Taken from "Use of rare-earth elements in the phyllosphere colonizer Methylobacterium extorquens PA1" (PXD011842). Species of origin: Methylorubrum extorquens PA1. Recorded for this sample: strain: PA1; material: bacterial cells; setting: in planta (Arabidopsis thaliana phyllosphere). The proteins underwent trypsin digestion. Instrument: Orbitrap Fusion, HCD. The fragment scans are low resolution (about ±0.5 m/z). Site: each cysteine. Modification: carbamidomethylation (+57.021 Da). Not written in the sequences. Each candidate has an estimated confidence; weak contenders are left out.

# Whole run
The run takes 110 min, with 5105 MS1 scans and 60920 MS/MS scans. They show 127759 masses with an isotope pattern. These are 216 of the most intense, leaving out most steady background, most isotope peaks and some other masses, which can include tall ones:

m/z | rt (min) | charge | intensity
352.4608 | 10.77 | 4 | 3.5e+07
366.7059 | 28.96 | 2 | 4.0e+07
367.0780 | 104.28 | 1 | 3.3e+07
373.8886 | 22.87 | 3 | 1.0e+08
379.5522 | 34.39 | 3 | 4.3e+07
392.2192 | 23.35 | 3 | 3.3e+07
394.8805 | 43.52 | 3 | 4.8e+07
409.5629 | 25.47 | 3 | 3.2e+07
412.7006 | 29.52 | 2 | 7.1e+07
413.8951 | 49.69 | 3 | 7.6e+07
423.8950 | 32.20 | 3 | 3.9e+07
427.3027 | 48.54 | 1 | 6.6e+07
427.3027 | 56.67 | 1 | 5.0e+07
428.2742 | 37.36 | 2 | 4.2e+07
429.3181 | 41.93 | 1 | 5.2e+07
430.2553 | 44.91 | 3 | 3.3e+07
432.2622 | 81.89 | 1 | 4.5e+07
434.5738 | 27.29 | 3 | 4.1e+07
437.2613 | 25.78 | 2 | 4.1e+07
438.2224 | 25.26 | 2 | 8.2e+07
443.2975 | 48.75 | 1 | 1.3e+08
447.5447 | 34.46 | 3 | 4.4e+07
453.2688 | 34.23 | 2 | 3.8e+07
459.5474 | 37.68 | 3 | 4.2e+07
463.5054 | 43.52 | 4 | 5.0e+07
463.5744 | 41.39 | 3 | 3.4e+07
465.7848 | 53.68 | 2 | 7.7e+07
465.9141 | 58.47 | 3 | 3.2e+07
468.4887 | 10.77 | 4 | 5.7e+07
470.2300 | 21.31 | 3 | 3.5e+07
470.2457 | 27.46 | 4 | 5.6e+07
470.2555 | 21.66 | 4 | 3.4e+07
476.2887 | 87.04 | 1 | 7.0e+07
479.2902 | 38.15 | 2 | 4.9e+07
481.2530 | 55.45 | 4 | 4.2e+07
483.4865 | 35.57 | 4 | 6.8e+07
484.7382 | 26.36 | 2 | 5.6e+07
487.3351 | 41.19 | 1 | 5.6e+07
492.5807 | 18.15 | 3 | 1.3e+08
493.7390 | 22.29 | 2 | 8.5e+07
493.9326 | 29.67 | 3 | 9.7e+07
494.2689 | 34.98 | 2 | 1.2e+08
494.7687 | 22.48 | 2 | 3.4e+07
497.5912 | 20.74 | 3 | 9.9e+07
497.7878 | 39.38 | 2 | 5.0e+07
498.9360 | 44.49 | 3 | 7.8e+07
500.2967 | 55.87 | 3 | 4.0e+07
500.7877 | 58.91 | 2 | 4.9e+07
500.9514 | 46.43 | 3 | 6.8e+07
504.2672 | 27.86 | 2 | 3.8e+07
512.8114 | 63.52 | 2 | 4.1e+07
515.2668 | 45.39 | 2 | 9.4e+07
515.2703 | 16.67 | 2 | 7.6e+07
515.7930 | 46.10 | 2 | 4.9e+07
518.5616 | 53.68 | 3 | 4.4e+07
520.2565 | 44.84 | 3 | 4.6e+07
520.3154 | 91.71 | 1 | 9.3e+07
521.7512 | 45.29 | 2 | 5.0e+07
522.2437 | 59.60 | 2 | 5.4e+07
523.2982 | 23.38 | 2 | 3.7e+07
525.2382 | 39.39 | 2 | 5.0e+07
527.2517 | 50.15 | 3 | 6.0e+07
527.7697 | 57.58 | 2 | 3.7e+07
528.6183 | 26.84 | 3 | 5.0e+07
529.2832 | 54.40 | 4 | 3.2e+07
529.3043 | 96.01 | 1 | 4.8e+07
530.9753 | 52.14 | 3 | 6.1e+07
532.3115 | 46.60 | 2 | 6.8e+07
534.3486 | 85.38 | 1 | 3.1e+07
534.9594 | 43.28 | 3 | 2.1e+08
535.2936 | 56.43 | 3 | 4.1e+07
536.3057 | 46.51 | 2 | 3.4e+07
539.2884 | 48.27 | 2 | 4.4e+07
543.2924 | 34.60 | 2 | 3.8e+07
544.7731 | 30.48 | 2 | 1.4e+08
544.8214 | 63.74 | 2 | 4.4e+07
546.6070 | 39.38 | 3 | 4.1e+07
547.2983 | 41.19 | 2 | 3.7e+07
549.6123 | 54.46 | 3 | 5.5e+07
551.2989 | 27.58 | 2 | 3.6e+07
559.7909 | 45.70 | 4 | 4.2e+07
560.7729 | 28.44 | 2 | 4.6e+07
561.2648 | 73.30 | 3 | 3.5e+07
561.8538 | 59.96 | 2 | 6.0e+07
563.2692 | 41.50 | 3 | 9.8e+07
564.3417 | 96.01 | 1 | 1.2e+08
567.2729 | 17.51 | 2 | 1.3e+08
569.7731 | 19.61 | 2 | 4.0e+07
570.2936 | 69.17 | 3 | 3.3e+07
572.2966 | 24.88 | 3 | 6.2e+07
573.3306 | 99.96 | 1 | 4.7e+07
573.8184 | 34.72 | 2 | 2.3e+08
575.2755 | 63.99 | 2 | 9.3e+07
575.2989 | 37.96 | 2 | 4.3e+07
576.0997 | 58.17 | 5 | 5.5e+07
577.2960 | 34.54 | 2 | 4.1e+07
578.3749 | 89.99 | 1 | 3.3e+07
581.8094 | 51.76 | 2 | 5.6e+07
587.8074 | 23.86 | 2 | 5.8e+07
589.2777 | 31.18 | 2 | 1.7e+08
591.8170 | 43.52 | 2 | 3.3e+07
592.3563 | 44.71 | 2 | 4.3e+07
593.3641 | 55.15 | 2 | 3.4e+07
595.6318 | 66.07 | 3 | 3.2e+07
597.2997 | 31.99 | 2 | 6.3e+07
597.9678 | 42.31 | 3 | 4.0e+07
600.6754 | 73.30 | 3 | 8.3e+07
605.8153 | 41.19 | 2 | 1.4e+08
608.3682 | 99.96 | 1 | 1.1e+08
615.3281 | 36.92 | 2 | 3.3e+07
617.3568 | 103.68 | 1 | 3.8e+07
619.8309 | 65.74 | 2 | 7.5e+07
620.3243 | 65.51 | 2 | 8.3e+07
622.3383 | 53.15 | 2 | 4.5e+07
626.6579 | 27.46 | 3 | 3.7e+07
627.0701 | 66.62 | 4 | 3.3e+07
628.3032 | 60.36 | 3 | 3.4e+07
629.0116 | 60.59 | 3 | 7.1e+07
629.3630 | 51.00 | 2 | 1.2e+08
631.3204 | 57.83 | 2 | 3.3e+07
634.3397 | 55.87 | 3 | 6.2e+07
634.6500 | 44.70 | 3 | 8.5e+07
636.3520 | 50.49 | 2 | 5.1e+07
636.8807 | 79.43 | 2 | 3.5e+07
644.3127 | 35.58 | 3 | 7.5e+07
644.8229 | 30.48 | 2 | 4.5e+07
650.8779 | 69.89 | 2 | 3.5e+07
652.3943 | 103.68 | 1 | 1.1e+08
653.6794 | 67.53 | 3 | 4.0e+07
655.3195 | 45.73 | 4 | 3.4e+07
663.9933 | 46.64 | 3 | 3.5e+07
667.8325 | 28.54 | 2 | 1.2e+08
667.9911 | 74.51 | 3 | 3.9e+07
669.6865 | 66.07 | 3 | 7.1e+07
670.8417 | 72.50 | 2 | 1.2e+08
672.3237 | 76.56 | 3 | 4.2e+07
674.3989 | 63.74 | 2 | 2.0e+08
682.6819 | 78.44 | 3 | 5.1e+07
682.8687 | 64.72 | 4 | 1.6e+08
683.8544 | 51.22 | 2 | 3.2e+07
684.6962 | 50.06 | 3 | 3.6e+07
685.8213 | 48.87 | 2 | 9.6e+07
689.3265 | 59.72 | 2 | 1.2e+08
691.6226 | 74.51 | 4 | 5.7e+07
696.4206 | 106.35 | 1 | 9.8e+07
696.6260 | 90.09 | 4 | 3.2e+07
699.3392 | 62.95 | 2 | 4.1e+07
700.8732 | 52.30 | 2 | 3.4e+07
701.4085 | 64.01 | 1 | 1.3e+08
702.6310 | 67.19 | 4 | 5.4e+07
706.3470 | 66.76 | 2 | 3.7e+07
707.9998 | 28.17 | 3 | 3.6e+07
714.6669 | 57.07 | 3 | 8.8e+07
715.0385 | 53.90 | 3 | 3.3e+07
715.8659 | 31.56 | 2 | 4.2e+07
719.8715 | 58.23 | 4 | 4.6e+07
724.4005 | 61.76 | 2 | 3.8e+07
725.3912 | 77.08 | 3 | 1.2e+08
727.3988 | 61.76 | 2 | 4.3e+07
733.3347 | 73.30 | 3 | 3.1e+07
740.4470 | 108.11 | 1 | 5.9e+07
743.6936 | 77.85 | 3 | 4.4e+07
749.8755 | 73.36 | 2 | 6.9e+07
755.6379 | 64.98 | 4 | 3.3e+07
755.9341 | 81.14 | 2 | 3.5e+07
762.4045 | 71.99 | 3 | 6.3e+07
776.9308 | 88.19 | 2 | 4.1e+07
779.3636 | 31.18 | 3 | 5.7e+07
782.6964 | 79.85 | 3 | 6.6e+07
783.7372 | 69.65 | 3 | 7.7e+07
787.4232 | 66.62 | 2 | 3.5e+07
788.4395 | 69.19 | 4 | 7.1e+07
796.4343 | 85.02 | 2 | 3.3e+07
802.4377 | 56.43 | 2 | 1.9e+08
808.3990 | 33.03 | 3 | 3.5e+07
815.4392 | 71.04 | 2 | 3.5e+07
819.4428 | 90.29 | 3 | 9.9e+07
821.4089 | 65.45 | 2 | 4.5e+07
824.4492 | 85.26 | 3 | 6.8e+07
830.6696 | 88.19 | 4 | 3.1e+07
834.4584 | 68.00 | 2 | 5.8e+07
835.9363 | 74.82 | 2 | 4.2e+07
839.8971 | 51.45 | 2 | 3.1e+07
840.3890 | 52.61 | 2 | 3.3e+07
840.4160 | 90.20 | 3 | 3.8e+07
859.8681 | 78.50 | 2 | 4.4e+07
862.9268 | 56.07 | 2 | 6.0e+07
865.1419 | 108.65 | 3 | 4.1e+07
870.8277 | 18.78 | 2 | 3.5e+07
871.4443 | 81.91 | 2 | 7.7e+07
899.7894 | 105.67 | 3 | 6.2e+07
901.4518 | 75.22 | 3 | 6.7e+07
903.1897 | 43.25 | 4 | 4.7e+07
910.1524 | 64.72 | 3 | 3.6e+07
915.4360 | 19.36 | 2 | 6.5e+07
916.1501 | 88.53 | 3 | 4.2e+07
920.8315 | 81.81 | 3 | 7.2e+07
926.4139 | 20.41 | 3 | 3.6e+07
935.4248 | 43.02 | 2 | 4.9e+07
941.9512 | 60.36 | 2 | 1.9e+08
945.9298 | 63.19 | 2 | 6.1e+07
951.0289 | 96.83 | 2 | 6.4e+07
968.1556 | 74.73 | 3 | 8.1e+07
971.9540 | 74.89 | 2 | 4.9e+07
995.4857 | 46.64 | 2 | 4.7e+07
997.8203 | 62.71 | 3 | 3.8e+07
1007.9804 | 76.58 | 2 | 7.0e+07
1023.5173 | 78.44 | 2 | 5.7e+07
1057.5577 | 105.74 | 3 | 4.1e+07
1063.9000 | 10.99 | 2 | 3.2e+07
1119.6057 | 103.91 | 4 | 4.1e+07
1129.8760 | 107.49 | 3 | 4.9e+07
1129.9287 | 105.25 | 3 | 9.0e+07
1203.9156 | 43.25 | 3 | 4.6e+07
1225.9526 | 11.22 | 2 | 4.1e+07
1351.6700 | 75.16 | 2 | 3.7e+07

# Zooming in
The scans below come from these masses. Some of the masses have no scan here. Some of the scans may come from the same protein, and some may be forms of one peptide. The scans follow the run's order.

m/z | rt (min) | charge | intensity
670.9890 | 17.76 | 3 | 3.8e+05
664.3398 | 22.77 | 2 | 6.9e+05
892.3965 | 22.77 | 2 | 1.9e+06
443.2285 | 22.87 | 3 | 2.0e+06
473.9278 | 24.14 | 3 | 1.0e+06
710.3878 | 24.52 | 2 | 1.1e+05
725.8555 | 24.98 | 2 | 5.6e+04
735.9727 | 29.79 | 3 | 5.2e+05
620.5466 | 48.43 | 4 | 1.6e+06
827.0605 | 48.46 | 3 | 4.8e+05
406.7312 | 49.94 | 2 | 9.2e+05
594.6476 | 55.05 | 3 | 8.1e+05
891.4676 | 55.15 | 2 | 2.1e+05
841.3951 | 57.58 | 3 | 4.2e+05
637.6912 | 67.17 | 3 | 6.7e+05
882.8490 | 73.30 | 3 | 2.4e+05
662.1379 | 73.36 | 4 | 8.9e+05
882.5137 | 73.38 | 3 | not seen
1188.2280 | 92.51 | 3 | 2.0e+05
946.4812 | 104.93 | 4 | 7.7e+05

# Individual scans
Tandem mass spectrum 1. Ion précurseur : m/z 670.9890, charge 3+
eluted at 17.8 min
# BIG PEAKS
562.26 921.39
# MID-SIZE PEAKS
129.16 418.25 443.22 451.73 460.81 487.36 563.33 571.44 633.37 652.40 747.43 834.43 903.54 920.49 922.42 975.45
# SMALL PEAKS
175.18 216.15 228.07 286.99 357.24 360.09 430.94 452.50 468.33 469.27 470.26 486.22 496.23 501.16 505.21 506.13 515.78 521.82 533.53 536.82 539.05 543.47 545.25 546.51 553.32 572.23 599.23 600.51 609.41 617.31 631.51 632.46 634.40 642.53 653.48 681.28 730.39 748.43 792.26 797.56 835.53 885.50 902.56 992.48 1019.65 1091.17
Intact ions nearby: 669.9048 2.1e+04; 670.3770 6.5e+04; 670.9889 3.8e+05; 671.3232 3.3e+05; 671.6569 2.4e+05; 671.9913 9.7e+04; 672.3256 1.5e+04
Annotation: y1 +R = 175.18, y4 +GGE = 418.25, y5 +S = 505.21, y6 +G = 562.26, y7 +A = 633.37, y8 +N = 747.43, y9 +S = 834.43, y10 +S = 921.39, y11 +A = 992.48, y12^2 +V = 546.51, b2 +VK = 228.07, b9 = 920.49, b9^2 = 460.81, b10 +V = 1019.65, b17^2 = 797.56, y6-17 = 545.25, y11-17 = 975.45, b6-17 = 617.31, b9-18 = 902.56, b11-18^2 = 536.82, y6 M+1 = 563.33, y9 M+1 = 835.53, y10 M+1 = 922.42
First choice: VKSSMTNATVASSNAGSGGER
How sure: secure, 99%
From: Metal ABC transporter permease (BK022_21335, A0A1S1P1U2, Methylorubrum extorquens)

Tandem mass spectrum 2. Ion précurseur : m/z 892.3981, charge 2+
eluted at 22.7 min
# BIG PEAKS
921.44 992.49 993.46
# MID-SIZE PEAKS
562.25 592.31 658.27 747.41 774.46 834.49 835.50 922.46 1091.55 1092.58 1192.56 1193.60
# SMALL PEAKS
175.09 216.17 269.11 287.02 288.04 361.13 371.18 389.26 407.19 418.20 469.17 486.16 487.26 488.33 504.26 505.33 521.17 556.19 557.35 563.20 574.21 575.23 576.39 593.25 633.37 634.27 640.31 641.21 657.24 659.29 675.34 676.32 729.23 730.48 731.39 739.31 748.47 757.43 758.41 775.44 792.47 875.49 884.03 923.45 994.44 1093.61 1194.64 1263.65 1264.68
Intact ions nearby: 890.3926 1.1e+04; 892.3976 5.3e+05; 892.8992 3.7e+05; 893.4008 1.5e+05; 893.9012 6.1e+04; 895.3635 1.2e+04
Compared with scan 1, the neutral mass is about 227.16 Da lighter. Shared peaks include that scan's y4, y5, y6, y7, y8, y9, y10 and y11. Moved by the same mass: scan 1's b10 to 792.47 (b8 here).
Annotation: y3 +GER = 361.13, y4 +G = 418.20, y5 +S = 505.33, y6 +G = 562.25, y7 +A = 633.37, y8 +N = 747.41, y9 +S = 834.49, y10 +S = 921.44, y11 +A = 992.49, y12 +V = 1091.55, y13 +T = 1192.56, y14 +A = 1263.65, b4 = 407.19, b5 +N = 521.17, b6 +A = 592.31, b8 +TV = 792.47, b3-18 = 288.04, b4-18 = 389.26, b5-17 = 504.26, b6-18 = 574.21, b7-18 = 675.34, b7-17 = 676.32, b8-18 = 774.46, y6 M+1 = 563.20, b6 M+1 = 593.25, y8 M+1 = 748.47, y9 M+1 = 835.50, y10 M+1 = 922.46, y11 M+1 = 993.46, y12 M+1 = 1092.58, y14 M+1 = 1264.68
First choice: SSMTNATVASSNAGSGGER
How sure: secure, 99%
From: Metal ABC transporter permease (BK022_21335, A0A1S1P1U2, Methylorubrum extorquens)

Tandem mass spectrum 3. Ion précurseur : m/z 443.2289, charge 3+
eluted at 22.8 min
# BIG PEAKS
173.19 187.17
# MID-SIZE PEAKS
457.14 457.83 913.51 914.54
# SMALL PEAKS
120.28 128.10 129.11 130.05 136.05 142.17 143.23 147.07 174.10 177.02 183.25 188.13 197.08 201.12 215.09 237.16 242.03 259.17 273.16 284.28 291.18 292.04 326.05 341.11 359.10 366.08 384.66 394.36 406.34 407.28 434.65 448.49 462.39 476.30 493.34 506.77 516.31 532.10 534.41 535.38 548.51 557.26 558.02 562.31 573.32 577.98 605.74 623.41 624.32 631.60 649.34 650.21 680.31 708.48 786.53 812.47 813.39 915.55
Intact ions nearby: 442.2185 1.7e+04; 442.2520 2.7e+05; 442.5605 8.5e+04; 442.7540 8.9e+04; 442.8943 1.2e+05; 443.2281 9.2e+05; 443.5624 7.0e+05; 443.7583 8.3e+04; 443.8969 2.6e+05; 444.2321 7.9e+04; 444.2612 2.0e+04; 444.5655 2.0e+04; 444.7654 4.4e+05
Annotation: y1 +K = 147.07, y3 +GS = 291.18, y4 +D = 406.34, y5 +K = 534.41, y6 +D = 649.34, y7 +Y = 812.47, y8 +T = 913.51, y8^2 = 457.14, y9^2 +V = 506.77, b2 +TL = 215.09, y1-18 = 129.11, y3-18 = 273.16, a2 = 187.17, immonium Y = 136.05, y7 M+1 = 813.39, y8 M+1 = 914.54
First choice: TLTVTYDKDGSK
How sure: secure, 99%
From: Metal ABC transporter permease (BK022_21335, A0A1S1P1U2, Methylorubrum extorquens)

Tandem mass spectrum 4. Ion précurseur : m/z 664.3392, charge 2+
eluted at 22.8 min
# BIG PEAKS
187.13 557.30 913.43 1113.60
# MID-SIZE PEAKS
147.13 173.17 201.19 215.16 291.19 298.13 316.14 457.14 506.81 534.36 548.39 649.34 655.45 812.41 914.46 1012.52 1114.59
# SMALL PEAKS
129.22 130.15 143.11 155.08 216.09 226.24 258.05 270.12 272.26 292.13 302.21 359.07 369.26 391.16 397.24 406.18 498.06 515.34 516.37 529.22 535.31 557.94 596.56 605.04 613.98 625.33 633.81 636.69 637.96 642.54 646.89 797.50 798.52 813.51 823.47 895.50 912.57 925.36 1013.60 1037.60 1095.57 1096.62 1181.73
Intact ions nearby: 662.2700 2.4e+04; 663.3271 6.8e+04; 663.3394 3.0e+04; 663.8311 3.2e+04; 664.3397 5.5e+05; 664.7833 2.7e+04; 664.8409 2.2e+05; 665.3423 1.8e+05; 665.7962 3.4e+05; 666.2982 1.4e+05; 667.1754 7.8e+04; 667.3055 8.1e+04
The same neutral mass as scan 3, in a different charge state and at about the same time. The peaks in common include that scan's y3, y4, y5, y6, y7, y8, y8^2 and y9^2.
Annotation: y1 +K = 147.13, y3 +GS = 291.19, y4 +D = 406.18, y5 +K = 534.36, y6 +D = 649.34, y7 +Y = 812.41, y8 +T = 913.43, y8^2 = 457.14, y9 +V = 1012.52, y9^2 = 506.81, y10 +T = 1113.60, y10^2 = 557.30, y11^2 +L = 613.98, b2 +TL = 215.16, b3 +T = 316.14, b5 +VT = 516.37, b9 = 1037.60, b11 +GS = 1181.73, y1-18 = 129.22, y8-18 = 895.50, y10-18 = 1095.57, b3-18 = 298.13, b4-18 = 397.24, a2 = 187.13, precursor-18^2 = 655.45, y5 M+1 = 535.31, y7 M+1 = 813.51, y8 M+1 = 914.46, y9 M+1 = 1013.60, y10 M+1 = 1114.59
First choice: TLTVTYDKDGSK
How sure: secure, 99%
From: Metal ABC transporter permease (BK022_21335, A0A1S1P1U2, Methylorubrum extorquens)

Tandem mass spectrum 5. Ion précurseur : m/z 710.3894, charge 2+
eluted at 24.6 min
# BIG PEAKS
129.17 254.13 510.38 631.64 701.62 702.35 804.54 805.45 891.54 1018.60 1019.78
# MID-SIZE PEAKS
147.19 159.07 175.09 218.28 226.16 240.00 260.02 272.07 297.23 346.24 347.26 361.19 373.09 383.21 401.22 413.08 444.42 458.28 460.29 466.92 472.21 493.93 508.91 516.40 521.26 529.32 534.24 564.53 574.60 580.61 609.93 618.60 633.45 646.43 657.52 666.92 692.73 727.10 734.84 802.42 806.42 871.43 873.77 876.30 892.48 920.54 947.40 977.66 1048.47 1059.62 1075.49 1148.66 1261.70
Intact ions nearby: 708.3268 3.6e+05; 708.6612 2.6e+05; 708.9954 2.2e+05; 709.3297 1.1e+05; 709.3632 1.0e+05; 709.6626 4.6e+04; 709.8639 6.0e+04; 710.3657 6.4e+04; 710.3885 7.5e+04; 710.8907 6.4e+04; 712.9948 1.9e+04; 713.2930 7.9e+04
Annotation: y1 +K = 147.19, y3 +TI = 361.19, y4 +V = 460.29, y6 +GT = 618.60, y8 +DA = 804.54, y9 +S = 891.54, y10 +K = 1019.78, y10^2 = 510.38, y11 +E = 1148.66, y12 +I = 1261.70, y12^2 = 631.64, b2 +GT = 159.07, b3 +I = 272.07, b4 +E = 401.22, b5 +K = 529.32, b8 +SDA = 802.42, b11 +GTV = 1059.62, y1-18 = 129.17, b3-18 = 254.13, b4-18 = 383.21, precursor-18^2 = 701.62, y9 M+1 = 892.48
First choice: GTIEKSDAGTVTIK
How sure: secure, 99%
From: Metal ABC transporter permease (BK022_21335, A0A1S1P1U2, Methylorubrum extorquens)

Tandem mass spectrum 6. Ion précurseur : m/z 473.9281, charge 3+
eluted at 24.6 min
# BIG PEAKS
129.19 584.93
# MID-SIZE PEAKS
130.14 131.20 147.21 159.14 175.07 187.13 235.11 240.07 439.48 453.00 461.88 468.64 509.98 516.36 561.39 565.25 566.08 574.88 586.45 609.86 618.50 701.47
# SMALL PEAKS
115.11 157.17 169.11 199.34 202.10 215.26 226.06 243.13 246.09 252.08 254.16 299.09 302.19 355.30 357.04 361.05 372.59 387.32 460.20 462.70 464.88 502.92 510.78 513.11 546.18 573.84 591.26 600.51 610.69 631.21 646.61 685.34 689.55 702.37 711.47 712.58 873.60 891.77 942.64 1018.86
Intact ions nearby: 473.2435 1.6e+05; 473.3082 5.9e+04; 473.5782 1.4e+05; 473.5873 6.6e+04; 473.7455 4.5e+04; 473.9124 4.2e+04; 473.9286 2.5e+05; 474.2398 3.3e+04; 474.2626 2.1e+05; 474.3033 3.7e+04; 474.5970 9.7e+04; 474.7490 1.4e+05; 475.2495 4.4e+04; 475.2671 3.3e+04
Same neutral mass as scan 5, at another charge and at about the same time. Shared peaks include scan 5's b2, y1 and y6.
Annotation: y1 +K = 147.21, y5 = 561.39, y6 +G = 618.50, y7 +A = 689.55, y11^2 = 574.88, b2 +GT = 159.14, y1-18 = 129.19, b3-18 = 254.16, a2 = 131.20
First choice: GTIEKSDAGTVTIK
How sure: secure, 99%
From: Metal ABC transporter permease (BK022_21335, A0A1S1P1U2, Methylorubrum extorquens)

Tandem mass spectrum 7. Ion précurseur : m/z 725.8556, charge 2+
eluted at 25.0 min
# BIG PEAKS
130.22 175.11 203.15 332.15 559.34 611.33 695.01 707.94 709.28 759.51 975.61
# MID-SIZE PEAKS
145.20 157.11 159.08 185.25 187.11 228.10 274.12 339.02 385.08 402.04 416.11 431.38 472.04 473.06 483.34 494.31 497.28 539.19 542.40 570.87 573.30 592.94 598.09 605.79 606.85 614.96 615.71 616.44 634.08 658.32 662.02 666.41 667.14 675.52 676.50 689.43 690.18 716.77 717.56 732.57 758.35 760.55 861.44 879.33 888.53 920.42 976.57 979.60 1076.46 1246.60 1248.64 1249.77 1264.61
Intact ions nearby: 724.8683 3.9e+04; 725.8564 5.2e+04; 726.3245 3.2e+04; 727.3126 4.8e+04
Annotation: y4 = 332.15, y5 +V = 431.38, y6 +Q = 559.34, y7 +V = 658.32, y8 +T = 759.51, y9 +E = 888.53, y10 +S = 975.61, y11 +T = 1076.46, y13 +DG = 1248.64, y14^2 +T = 675.52, b2 +TT = 203.15, y6-17 = 542.40, a2 = 175.11, precursor-18^2 = 716.77, y8 M+1 = 760.55, y10 M+1 = 976.57, y13 M+1 = 1249.77
First choice: TTDGTSETVQVGGAK
How sure: secure, 99%
From: Metal ABC transporter permease (BK022_21335, A0A1S1P1U2, Methylorubrum extorquens)

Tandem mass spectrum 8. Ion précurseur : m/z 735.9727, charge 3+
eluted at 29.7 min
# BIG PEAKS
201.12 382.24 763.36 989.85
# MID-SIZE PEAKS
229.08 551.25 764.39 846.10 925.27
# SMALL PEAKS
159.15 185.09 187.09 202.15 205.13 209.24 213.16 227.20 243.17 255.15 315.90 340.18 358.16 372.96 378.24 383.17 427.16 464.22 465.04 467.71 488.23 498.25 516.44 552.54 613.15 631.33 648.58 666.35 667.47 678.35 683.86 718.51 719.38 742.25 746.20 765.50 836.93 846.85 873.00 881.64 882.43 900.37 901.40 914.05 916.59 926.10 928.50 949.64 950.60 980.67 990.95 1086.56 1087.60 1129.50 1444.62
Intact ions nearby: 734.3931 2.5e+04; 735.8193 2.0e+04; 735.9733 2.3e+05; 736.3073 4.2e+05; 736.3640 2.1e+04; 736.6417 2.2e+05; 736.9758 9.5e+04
Annotation: y4 = 464.22, y5 +S = 551.25, y6 +D = 666.35, y7 +P = 763.36, y7^2 = 382.24, y15^2 = 846.10, y16^2 +A = 881.64, y17^2 +S = 925.27, y18^2 +E = 989.85, b2 +DL = 229.08, b3 +E = 358.16, b6 +SAP = 613.15, y15-18^2 = 836.93, y18-18^2 = 980.67, b3-18 = 340.18, b4-18 = 427.16, b5-18 = 498.25, a2 = 201.12, a5 = 488.23, y6 M+1 = 667.47, y7 M+1 = 764.39
First choice: DLESAPREDDEGEPDSSSRD
How sure: secure, 99%
From: Ribosome-binding factor A (rbfA, A9W681, Methylorubrum extorquens)

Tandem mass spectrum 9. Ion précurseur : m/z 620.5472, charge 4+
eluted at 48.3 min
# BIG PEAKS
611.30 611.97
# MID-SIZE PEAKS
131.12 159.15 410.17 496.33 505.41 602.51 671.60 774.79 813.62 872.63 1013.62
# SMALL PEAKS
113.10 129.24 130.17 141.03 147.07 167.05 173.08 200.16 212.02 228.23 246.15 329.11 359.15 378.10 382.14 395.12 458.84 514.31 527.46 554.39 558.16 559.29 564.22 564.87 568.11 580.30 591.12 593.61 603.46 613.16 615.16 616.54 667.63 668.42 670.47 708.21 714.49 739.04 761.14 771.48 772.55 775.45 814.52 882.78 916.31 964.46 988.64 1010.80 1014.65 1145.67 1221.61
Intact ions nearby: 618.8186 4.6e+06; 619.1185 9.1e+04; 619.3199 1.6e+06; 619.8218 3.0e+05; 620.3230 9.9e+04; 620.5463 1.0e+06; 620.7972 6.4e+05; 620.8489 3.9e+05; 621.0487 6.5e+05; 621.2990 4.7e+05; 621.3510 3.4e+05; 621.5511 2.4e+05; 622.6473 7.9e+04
Annotation: y1 +K = 147.07, y2 +V = 246.15, y8 = 670.47, y9 +T = 771.48, y10 +T = 872.63, y11^2 +H = 505.41, y13 +PD = 1221.61, y13^2 = 611.30, y16^2 +DAI = 761.14, y18^2 +GW = 882.78, y19^2 +Y = 964.46, b4 = 359.15, b11 = 1145.67, y1-18 = 129.24, y2-18 = 228.23, y13-18^2 = 602.51, b2-18 = 141.03, a2 = 131.12
First choice: GTAEGHYGWDAIPDHTTGGGGPVVK
How sure: secure, 99%
From: Metal ABC transporter permease (BK022_21335, A0A1S1P1U2, Methylorubrum extorquens)

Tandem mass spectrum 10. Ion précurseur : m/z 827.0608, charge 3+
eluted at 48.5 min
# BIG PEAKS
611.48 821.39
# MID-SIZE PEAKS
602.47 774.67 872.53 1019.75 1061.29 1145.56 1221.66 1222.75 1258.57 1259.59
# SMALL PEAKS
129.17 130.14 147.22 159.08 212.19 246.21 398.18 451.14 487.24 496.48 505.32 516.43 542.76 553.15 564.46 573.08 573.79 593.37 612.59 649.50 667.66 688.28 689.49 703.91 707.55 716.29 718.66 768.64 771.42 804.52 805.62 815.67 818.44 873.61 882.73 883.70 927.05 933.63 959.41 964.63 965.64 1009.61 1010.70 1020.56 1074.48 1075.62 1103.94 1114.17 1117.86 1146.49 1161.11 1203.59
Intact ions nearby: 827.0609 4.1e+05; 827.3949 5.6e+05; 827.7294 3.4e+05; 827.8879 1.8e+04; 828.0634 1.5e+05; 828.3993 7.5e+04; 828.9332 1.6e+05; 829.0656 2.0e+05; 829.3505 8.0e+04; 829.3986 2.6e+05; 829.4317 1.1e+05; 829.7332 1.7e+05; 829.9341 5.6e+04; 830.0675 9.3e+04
The same neutral mass as scan 9, at another charge and at about the same time. The peaks in common include scan 9's y1, y2, y9, y10, y11^2, y13, y13^2 and y18^2.
Annotation: y1 +K = 147.22, y2 +V = 246.21, y9 = 771.42, y10 +T = 872.53, y11 +H = 1009.61, y11^2 = 505.32, y13 +PD = 1221.66, y13^2 = 611.48, y18^2 = 882.73, y21^2 +GHY = 1061.29, y23^2 +AE = 1161.11, y23^3 = 774.67, b6 = 553.15, b7 +Y = 716.29, b9 +GW = 959.41, b10 +D = 1074.48, b11 +A = 1145.56, b11^2 = 573.08, b12 +I = 1258.57, b15^2 +PDH = 804.52, b21^2 = 1019.75, b23^2 +PV = 1117.86, y1-18 = 129.17, y1-17 = 130.14, y13-18^2 = 602.47, b3-18 = 212.19, b5-18 = 398.18, b21-18^2 = 1010.70, a7 = 688.28, precursor-18^3 = 821.39, y10 M+1 = 873.61, b11 M+1 = 1146.49, b12 M+1 = 1259.59
First choice: GTAEGHYGWDAIPDHTTGGGGPVVK
How sure: secure, 99%
From: Metal ABC transporter permease (BK022_21335, A0A1S1P1U2, Methylorubrum extorquens)

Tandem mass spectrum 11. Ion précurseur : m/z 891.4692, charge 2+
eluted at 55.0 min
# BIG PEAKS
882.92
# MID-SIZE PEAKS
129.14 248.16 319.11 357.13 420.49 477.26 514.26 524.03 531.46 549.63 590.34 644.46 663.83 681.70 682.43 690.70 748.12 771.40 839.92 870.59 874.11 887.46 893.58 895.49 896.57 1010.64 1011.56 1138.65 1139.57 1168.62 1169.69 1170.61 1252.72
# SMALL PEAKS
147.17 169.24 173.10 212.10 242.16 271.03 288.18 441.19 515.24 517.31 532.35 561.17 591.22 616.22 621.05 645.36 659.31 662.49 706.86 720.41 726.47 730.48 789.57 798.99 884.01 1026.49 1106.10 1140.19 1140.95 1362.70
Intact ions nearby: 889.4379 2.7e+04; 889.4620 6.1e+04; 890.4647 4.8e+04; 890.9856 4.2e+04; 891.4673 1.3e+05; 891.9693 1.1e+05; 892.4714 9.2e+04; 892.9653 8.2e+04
Annotation: y1 +K = 147.17, y2 +T = 248.16, y3 +A = 319.11, y5 +GT = 477.26, y6 +I = 590.34, y9 +GTF = 895.49, y10 +D = 1010.64, y11 +K = 1138.65, y14^2 +DQI = 748.12, b3 +SSL = 288.18, b8 = 887.46, b13 = 1362.70, y1-18 = 129.14, y7-17 = 720.41, b5-17 = 514.26, precursor-18^2 = 882.92, b5-17 M+1 = 515.24, y6 M+1 = 591.22, y11 M+1 = 1139.57
First choice: SSLDQIKDGTFIGTATK
How sure: secure, 99%
From: Metal ABC transporter permease (BK022_21335, A0A1S1P1U2, Methylorubrum extorquens)

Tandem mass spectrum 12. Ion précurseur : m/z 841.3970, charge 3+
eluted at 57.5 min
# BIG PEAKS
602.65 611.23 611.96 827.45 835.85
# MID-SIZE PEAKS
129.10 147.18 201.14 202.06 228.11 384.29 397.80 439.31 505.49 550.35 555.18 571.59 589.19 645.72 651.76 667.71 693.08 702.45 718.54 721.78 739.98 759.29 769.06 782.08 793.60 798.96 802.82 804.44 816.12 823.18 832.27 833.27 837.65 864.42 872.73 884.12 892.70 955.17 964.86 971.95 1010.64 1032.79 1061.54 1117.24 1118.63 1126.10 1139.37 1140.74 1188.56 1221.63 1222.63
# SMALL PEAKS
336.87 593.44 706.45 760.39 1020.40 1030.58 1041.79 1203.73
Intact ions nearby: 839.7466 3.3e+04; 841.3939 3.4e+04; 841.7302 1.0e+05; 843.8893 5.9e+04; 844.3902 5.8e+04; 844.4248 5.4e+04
Against scan 10, the neutral mass is about 43.01 Da heavier. Shared peaks include that scan's y1, y10, y11^2, y13 and y13^2. Moved by the same mass, divided by the ion's charge: that scan's b7 to 759.29, b10 to 1117.24, b23^2 to 1139.37.
Annotation: y1 +K = 147.18, y10 = 872.73, y11^2 +H = 505.49, y13 +PD = 1221.63, y13^2 = 611.23, y20^2 = 1032.79, b7 = 759.29, b10 +GWD = 1117.24, b12^2 +AI = 651.76, b23^2 = 1139.37, y1-18 = 129.10, y2-18 = 228.11, y19-18^2 or b18^2 = 955.17, b11 or b24^2 = 1188.56, b7 M+1 = 760.39
First choice: [Carbamyl]-GTAEGHYGWDAIPDHTTGGGGPVVK
How sure: uncertain, 50%
Could also be: none of these [uncertain, 50%]
From: Metal ABC transporter permease (BK022_21335, A0A1S1P1U2, Methylorubrum extorquens), if the peptide is right

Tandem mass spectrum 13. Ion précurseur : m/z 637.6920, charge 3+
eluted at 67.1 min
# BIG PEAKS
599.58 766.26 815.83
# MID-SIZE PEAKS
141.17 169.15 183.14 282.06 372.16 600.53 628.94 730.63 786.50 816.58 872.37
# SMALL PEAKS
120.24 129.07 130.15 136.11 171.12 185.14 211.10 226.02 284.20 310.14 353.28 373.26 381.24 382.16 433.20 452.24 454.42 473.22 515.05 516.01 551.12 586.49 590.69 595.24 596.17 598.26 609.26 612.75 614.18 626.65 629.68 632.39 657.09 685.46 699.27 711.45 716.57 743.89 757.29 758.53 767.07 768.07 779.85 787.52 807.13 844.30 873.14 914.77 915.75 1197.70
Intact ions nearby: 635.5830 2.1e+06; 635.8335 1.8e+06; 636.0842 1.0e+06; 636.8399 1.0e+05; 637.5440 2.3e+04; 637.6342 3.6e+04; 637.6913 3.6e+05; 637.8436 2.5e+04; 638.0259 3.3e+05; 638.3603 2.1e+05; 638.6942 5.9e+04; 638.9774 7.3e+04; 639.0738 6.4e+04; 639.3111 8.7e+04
Annotation: y4 = 372.16, y5 +T = 473.22, y6 +L = 586.49, y7 +I = 699.27, y8 +S = 786.50, y11^2 +ADK = 551.12, y12 +P = 1197.70, y12^2 = 599.58, y13^2 +D = 657.09, y14^2 +F = 730.63, y15^2 +A = 766.26, y16^2 +V = 815.83, y17^2 +I = 872.37, y18^3 +P = 614.18, b2 +AP = 169.15, b3 +I = 282.06, b4 +V = 381.24, b5 +A = 452.24, y1-18 = 129.07, a2 = 141.17, a4 = 353.28, b12-18^2 or b12-17^2 = 598.26, immonium F = 120.24, y8 M+1 = 787.52
First choice: APIVAFDPADKSILTPGAK
How sure: secure, 99%
From: Metal ABC transporter permease (BK022_21335, A0A1S1P1U2, Methylorubrum extorquens)

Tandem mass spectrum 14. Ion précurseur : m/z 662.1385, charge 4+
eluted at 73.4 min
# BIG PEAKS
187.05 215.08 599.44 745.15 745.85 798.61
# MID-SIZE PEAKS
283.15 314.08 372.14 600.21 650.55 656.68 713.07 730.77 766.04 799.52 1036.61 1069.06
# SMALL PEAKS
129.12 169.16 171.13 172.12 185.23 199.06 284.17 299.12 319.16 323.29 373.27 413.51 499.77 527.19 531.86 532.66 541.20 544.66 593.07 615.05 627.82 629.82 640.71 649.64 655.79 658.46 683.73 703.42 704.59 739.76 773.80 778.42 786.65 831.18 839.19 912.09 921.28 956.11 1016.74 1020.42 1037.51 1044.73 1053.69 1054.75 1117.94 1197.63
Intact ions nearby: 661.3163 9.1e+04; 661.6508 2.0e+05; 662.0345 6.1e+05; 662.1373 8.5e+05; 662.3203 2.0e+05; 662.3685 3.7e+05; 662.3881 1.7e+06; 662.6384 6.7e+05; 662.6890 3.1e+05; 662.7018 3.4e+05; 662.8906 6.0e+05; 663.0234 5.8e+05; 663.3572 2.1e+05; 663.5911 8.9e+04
Compared with scan 13, this peptide measures about 734.47 Da heavier. The peaks in common include scan 13's y4, y8, y12, y12^2, y13^2, y14^2 and y15^2. Moved by the same mass: scan 13's b3 to 1016.74 (b10 here).
Annotation: y4 = 372.14, y8 = 786.65, y12 = 1197.63, y12^2 = 599.44, y13^2 +D = 656.68, y14^2 +F = 730.77, y15^2 +A = 766.04, y19^2 = 956.11, y20^2 +K = 1020.42, y21^2 +P = 1069.06, y21^3 = 713.07, y22^3 +P = 745.15, b2 +TI = 215.08, b3 +V = 314.08, b10 = 1016.74, b15^2 = 773.80, b13-18^2 = 658.46, a2 = 187.05, a8 or y23^3 = 778.42
First choice: TIVVPPKAPIVAFDPADKSILTPGAK
How sure: secure, 99%
From: Metal ABC transporter permease (BK022_21335, A0A1S1P1U2, Methylorubrum extorquens)

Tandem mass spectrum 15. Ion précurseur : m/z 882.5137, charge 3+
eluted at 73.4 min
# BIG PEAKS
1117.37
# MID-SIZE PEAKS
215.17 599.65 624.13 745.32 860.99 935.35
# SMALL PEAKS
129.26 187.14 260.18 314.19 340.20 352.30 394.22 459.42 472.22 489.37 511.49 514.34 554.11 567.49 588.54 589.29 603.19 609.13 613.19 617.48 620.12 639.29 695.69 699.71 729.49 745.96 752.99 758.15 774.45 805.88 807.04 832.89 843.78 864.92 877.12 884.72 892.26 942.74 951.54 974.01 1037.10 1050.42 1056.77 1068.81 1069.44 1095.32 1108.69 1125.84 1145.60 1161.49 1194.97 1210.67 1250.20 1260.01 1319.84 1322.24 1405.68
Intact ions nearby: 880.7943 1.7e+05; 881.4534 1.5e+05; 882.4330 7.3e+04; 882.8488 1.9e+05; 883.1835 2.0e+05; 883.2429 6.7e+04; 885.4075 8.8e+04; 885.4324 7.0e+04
The same neutral mass as scan 14, at another charge and at about the same time. The peaks in common include scan 14's b2, b3, y12^2, y21^2 and y22^3.
Annotation: y12^2 = 599.65, y21^2 = 1068.81, y22^2 +P = 1117.37, y22^3 = 745.32, b2 +TI = 215.17, b3 +V = 314.19, b19^2 = 974.01, b25^2 = 1250.20, b6-18 = 589.29, a2 = 187.14
First choice: TIVVPPKAPIVAFDPADKSILTPGAK
How sure: probable, 85%
Could also be: none of these [outside chance, 15%]
From: Metal ABC transporter permease (BK022_21335, A0A1S1P1U2, Methylorubrum extorquens)

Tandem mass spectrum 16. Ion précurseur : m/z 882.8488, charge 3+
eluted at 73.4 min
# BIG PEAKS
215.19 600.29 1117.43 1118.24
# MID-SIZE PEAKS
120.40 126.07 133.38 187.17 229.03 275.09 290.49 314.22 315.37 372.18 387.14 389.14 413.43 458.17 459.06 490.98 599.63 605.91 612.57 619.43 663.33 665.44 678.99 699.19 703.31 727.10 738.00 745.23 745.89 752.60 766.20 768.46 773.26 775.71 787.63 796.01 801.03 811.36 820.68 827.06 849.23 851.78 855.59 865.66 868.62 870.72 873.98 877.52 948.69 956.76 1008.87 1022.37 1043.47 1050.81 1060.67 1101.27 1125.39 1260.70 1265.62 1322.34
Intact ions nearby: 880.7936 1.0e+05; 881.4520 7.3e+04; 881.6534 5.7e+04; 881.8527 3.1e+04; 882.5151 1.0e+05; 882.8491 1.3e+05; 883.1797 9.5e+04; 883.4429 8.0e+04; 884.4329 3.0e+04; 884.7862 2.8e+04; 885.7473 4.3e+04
Annotation: y3 +GAK = 275.09, y4 +P = 372.18, y7 +ILT = 699.19, y12^2 = 599.63, y15^2 +AFD = 766.20, y22^2 = 1117.43, y22^3 = 745.23, y24^3 +VV = 811.36, y25^3 +I = 849.23, b2 +TI = 215.19, b3 +V = 314.22, b4 +V = 413.43, y8-18 = 768.46, a2 = 187.17
First choice: TIVVPPKAPIVAFDPADKSILTPGAK selected as M+1
How sure: uncertain, 50%
Could also be: none of these [uncertain, 50%]
From: Metal ABC transporter permease (BK022_21335, A0A1S1P1U2, Methylorubrum extorquens), if the peptide is right

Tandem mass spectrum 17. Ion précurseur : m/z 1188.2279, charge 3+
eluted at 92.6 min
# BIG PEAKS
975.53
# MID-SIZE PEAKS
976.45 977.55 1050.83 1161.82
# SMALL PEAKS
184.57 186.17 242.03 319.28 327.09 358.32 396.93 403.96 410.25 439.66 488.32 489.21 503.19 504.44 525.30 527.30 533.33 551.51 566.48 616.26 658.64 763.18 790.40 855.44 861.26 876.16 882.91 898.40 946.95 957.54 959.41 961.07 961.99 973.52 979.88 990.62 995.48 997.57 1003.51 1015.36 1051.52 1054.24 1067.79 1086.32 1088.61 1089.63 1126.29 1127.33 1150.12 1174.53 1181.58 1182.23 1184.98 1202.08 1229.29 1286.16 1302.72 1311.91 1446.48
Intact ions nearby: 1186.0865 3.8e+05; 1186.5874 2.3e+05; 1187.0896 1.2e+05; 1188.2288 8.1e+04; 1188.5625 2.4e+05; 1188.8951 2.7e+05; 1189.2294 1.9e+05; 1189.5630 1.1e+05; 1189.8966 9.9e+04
Annotation: none made
First choice: no reliable match

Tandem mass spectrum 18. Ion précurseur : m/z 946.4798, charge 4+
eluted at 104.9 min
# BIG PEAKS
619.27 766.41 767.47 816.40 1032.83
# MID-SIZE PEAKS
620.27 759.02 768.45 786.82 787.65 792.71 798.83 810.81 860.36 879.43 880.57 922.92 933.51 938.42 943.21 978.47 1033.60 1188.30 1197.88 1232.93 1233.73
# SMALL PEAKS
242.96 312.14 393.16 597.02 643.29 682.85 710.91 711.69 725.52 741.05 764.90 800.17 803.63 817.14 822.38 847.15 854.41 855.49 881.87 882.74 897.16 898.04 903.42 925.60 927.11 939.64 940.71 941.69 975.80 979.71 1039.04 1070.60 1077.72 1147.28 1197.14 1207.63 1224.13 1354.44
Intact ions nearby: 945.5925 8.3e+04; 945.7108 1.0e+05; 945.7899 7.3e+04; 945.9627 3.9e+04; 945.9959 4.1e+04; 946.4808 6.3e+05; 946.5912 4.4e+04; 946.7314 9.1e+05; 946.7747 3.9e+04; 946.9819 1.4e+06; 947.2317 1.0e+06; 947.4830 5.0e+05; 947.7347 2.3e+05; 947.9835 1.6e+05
Annotation: y3 +SMR = 393.16, y5 +PE = 619.27, y6 +F = 766.41, y7 +L = 879.43, y8 +V = 978.47, y9 +V = 1077.72, b11^2 = 597.02, b19^2 = 975.80, b20^2 +N = 1032.83, b22^3 +PM = 764.90, b23^2 +T = 1197.14, b24^3 +A = 822.38, b23-18^2 = 1188.30, b24^2 or y34^3 = 1232.93, y5 M+1 = 620.27
First choice: SSLDQIKDGTFIGTATKGENPMTALEVVLFPESMR
How sure: probable, 90%
From: Metal ABC transporter permease (BK022_21335, A0A1S1P1U2, Methylorubrum extorquens)

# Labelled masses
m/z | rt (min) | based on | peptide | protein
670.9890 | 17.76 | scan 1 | VKSSMTNATVASSNAGSGGER | Metal ABC transporter permease (A0A1S1P1U2)
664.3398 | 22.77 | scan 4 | TLTVTYDKDGSK | Metal ABC transporter permease (A0A1S1P1U2)
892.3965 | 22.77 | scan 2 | SSMTNATVASSNAGSGGER | Metal ABC transporter permease (A0A1S1P1U2)
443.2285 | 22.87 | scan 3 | TLTVTYDKDGSK | Metal ABC transporter permease (A0A1S1P1U2)
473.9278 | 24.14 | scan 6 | GTIEKSDAGTVTIK | Metal ABC transporter permease (A0A1S1P1U2)
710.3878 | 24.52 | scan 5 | GTIEKSDAGTVTIK | Metal ABC transporter permease (A0A1S1P1U2)
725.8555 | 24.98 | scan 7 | TTDGTSETVQVGGAK | Metal ABC transporter permease (A0A1S1P1U2)
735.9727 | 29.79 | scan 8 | DLESAPREDDEGEPDSSSRD | rbfA
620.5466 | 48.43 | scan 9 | GTAEGHYGWDAIPDHTTGGGGPVVK | Metal ABC transporter permease (A0A1S1P1U2)
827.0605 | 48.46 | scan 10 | GTAEGHYGWDAIPDHTTGGGGPVVK | Metal ABC transporter permease (A0A1S1P1U2)
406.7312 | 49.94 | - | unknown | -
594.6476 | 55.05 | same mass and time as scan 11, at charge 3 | SSLDQIKDGTFIGTATK | Metal ABC transporter permease (A0A1S1P1U2)
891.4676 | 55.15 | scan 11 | SSLDQIKDGTFIGTATK | Metal ABC transporter permease (A0A1S1P1U2)
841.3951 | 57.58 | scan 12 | [Carbamyl]-GTAEGHYGWDAIPDHTTGGGGPVVK (uncertain) | Metal ABC transporter permease (A0A1S1P1U2), if the peptide is right
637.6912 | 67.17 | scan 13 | APIVAFDPADKSILTPGAK | Metal ABC transporter permease (A0A1S1P1U2)
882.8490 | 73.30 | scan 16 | TIVVPPKAPIVAFDPADKSILTPGAK selected as M+1 (only a guess) | Metal ABC transporter permease (A0A1S1P1U2), if the peptide is right
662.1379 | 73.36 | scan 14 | TIVVPPKAPIVAFDPADKSILTPGAK | Metal ABC transporter permease (A0A1S1P1U2)
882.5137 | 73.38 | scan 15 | TIVVPPKAPIVAFDPADKSILTPGAK | Metal ABC transporter permease (A0A1S1P1U2)
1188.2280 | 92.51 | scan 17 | unknown | -
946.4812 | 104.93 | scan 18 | SSLDQIKDGTFIGTATKGENPMTALEVVLFPESMR | Metal ABC transporter permease (A0A1S1P1U2)

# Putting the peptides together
- Scans 1, 2, 3, 4, 5, 6, 7, 9, 10, 11, 13, 14, 15 and 18: 10 peptides of Metal ABC transporter permease (BK022_21335, A0A1S1P1U2, Methylorubrum extorquens). These scans cover residues 31-59, 66-125 and 146-204 of its 232 residues. Scans 12 and 16 may belong here too.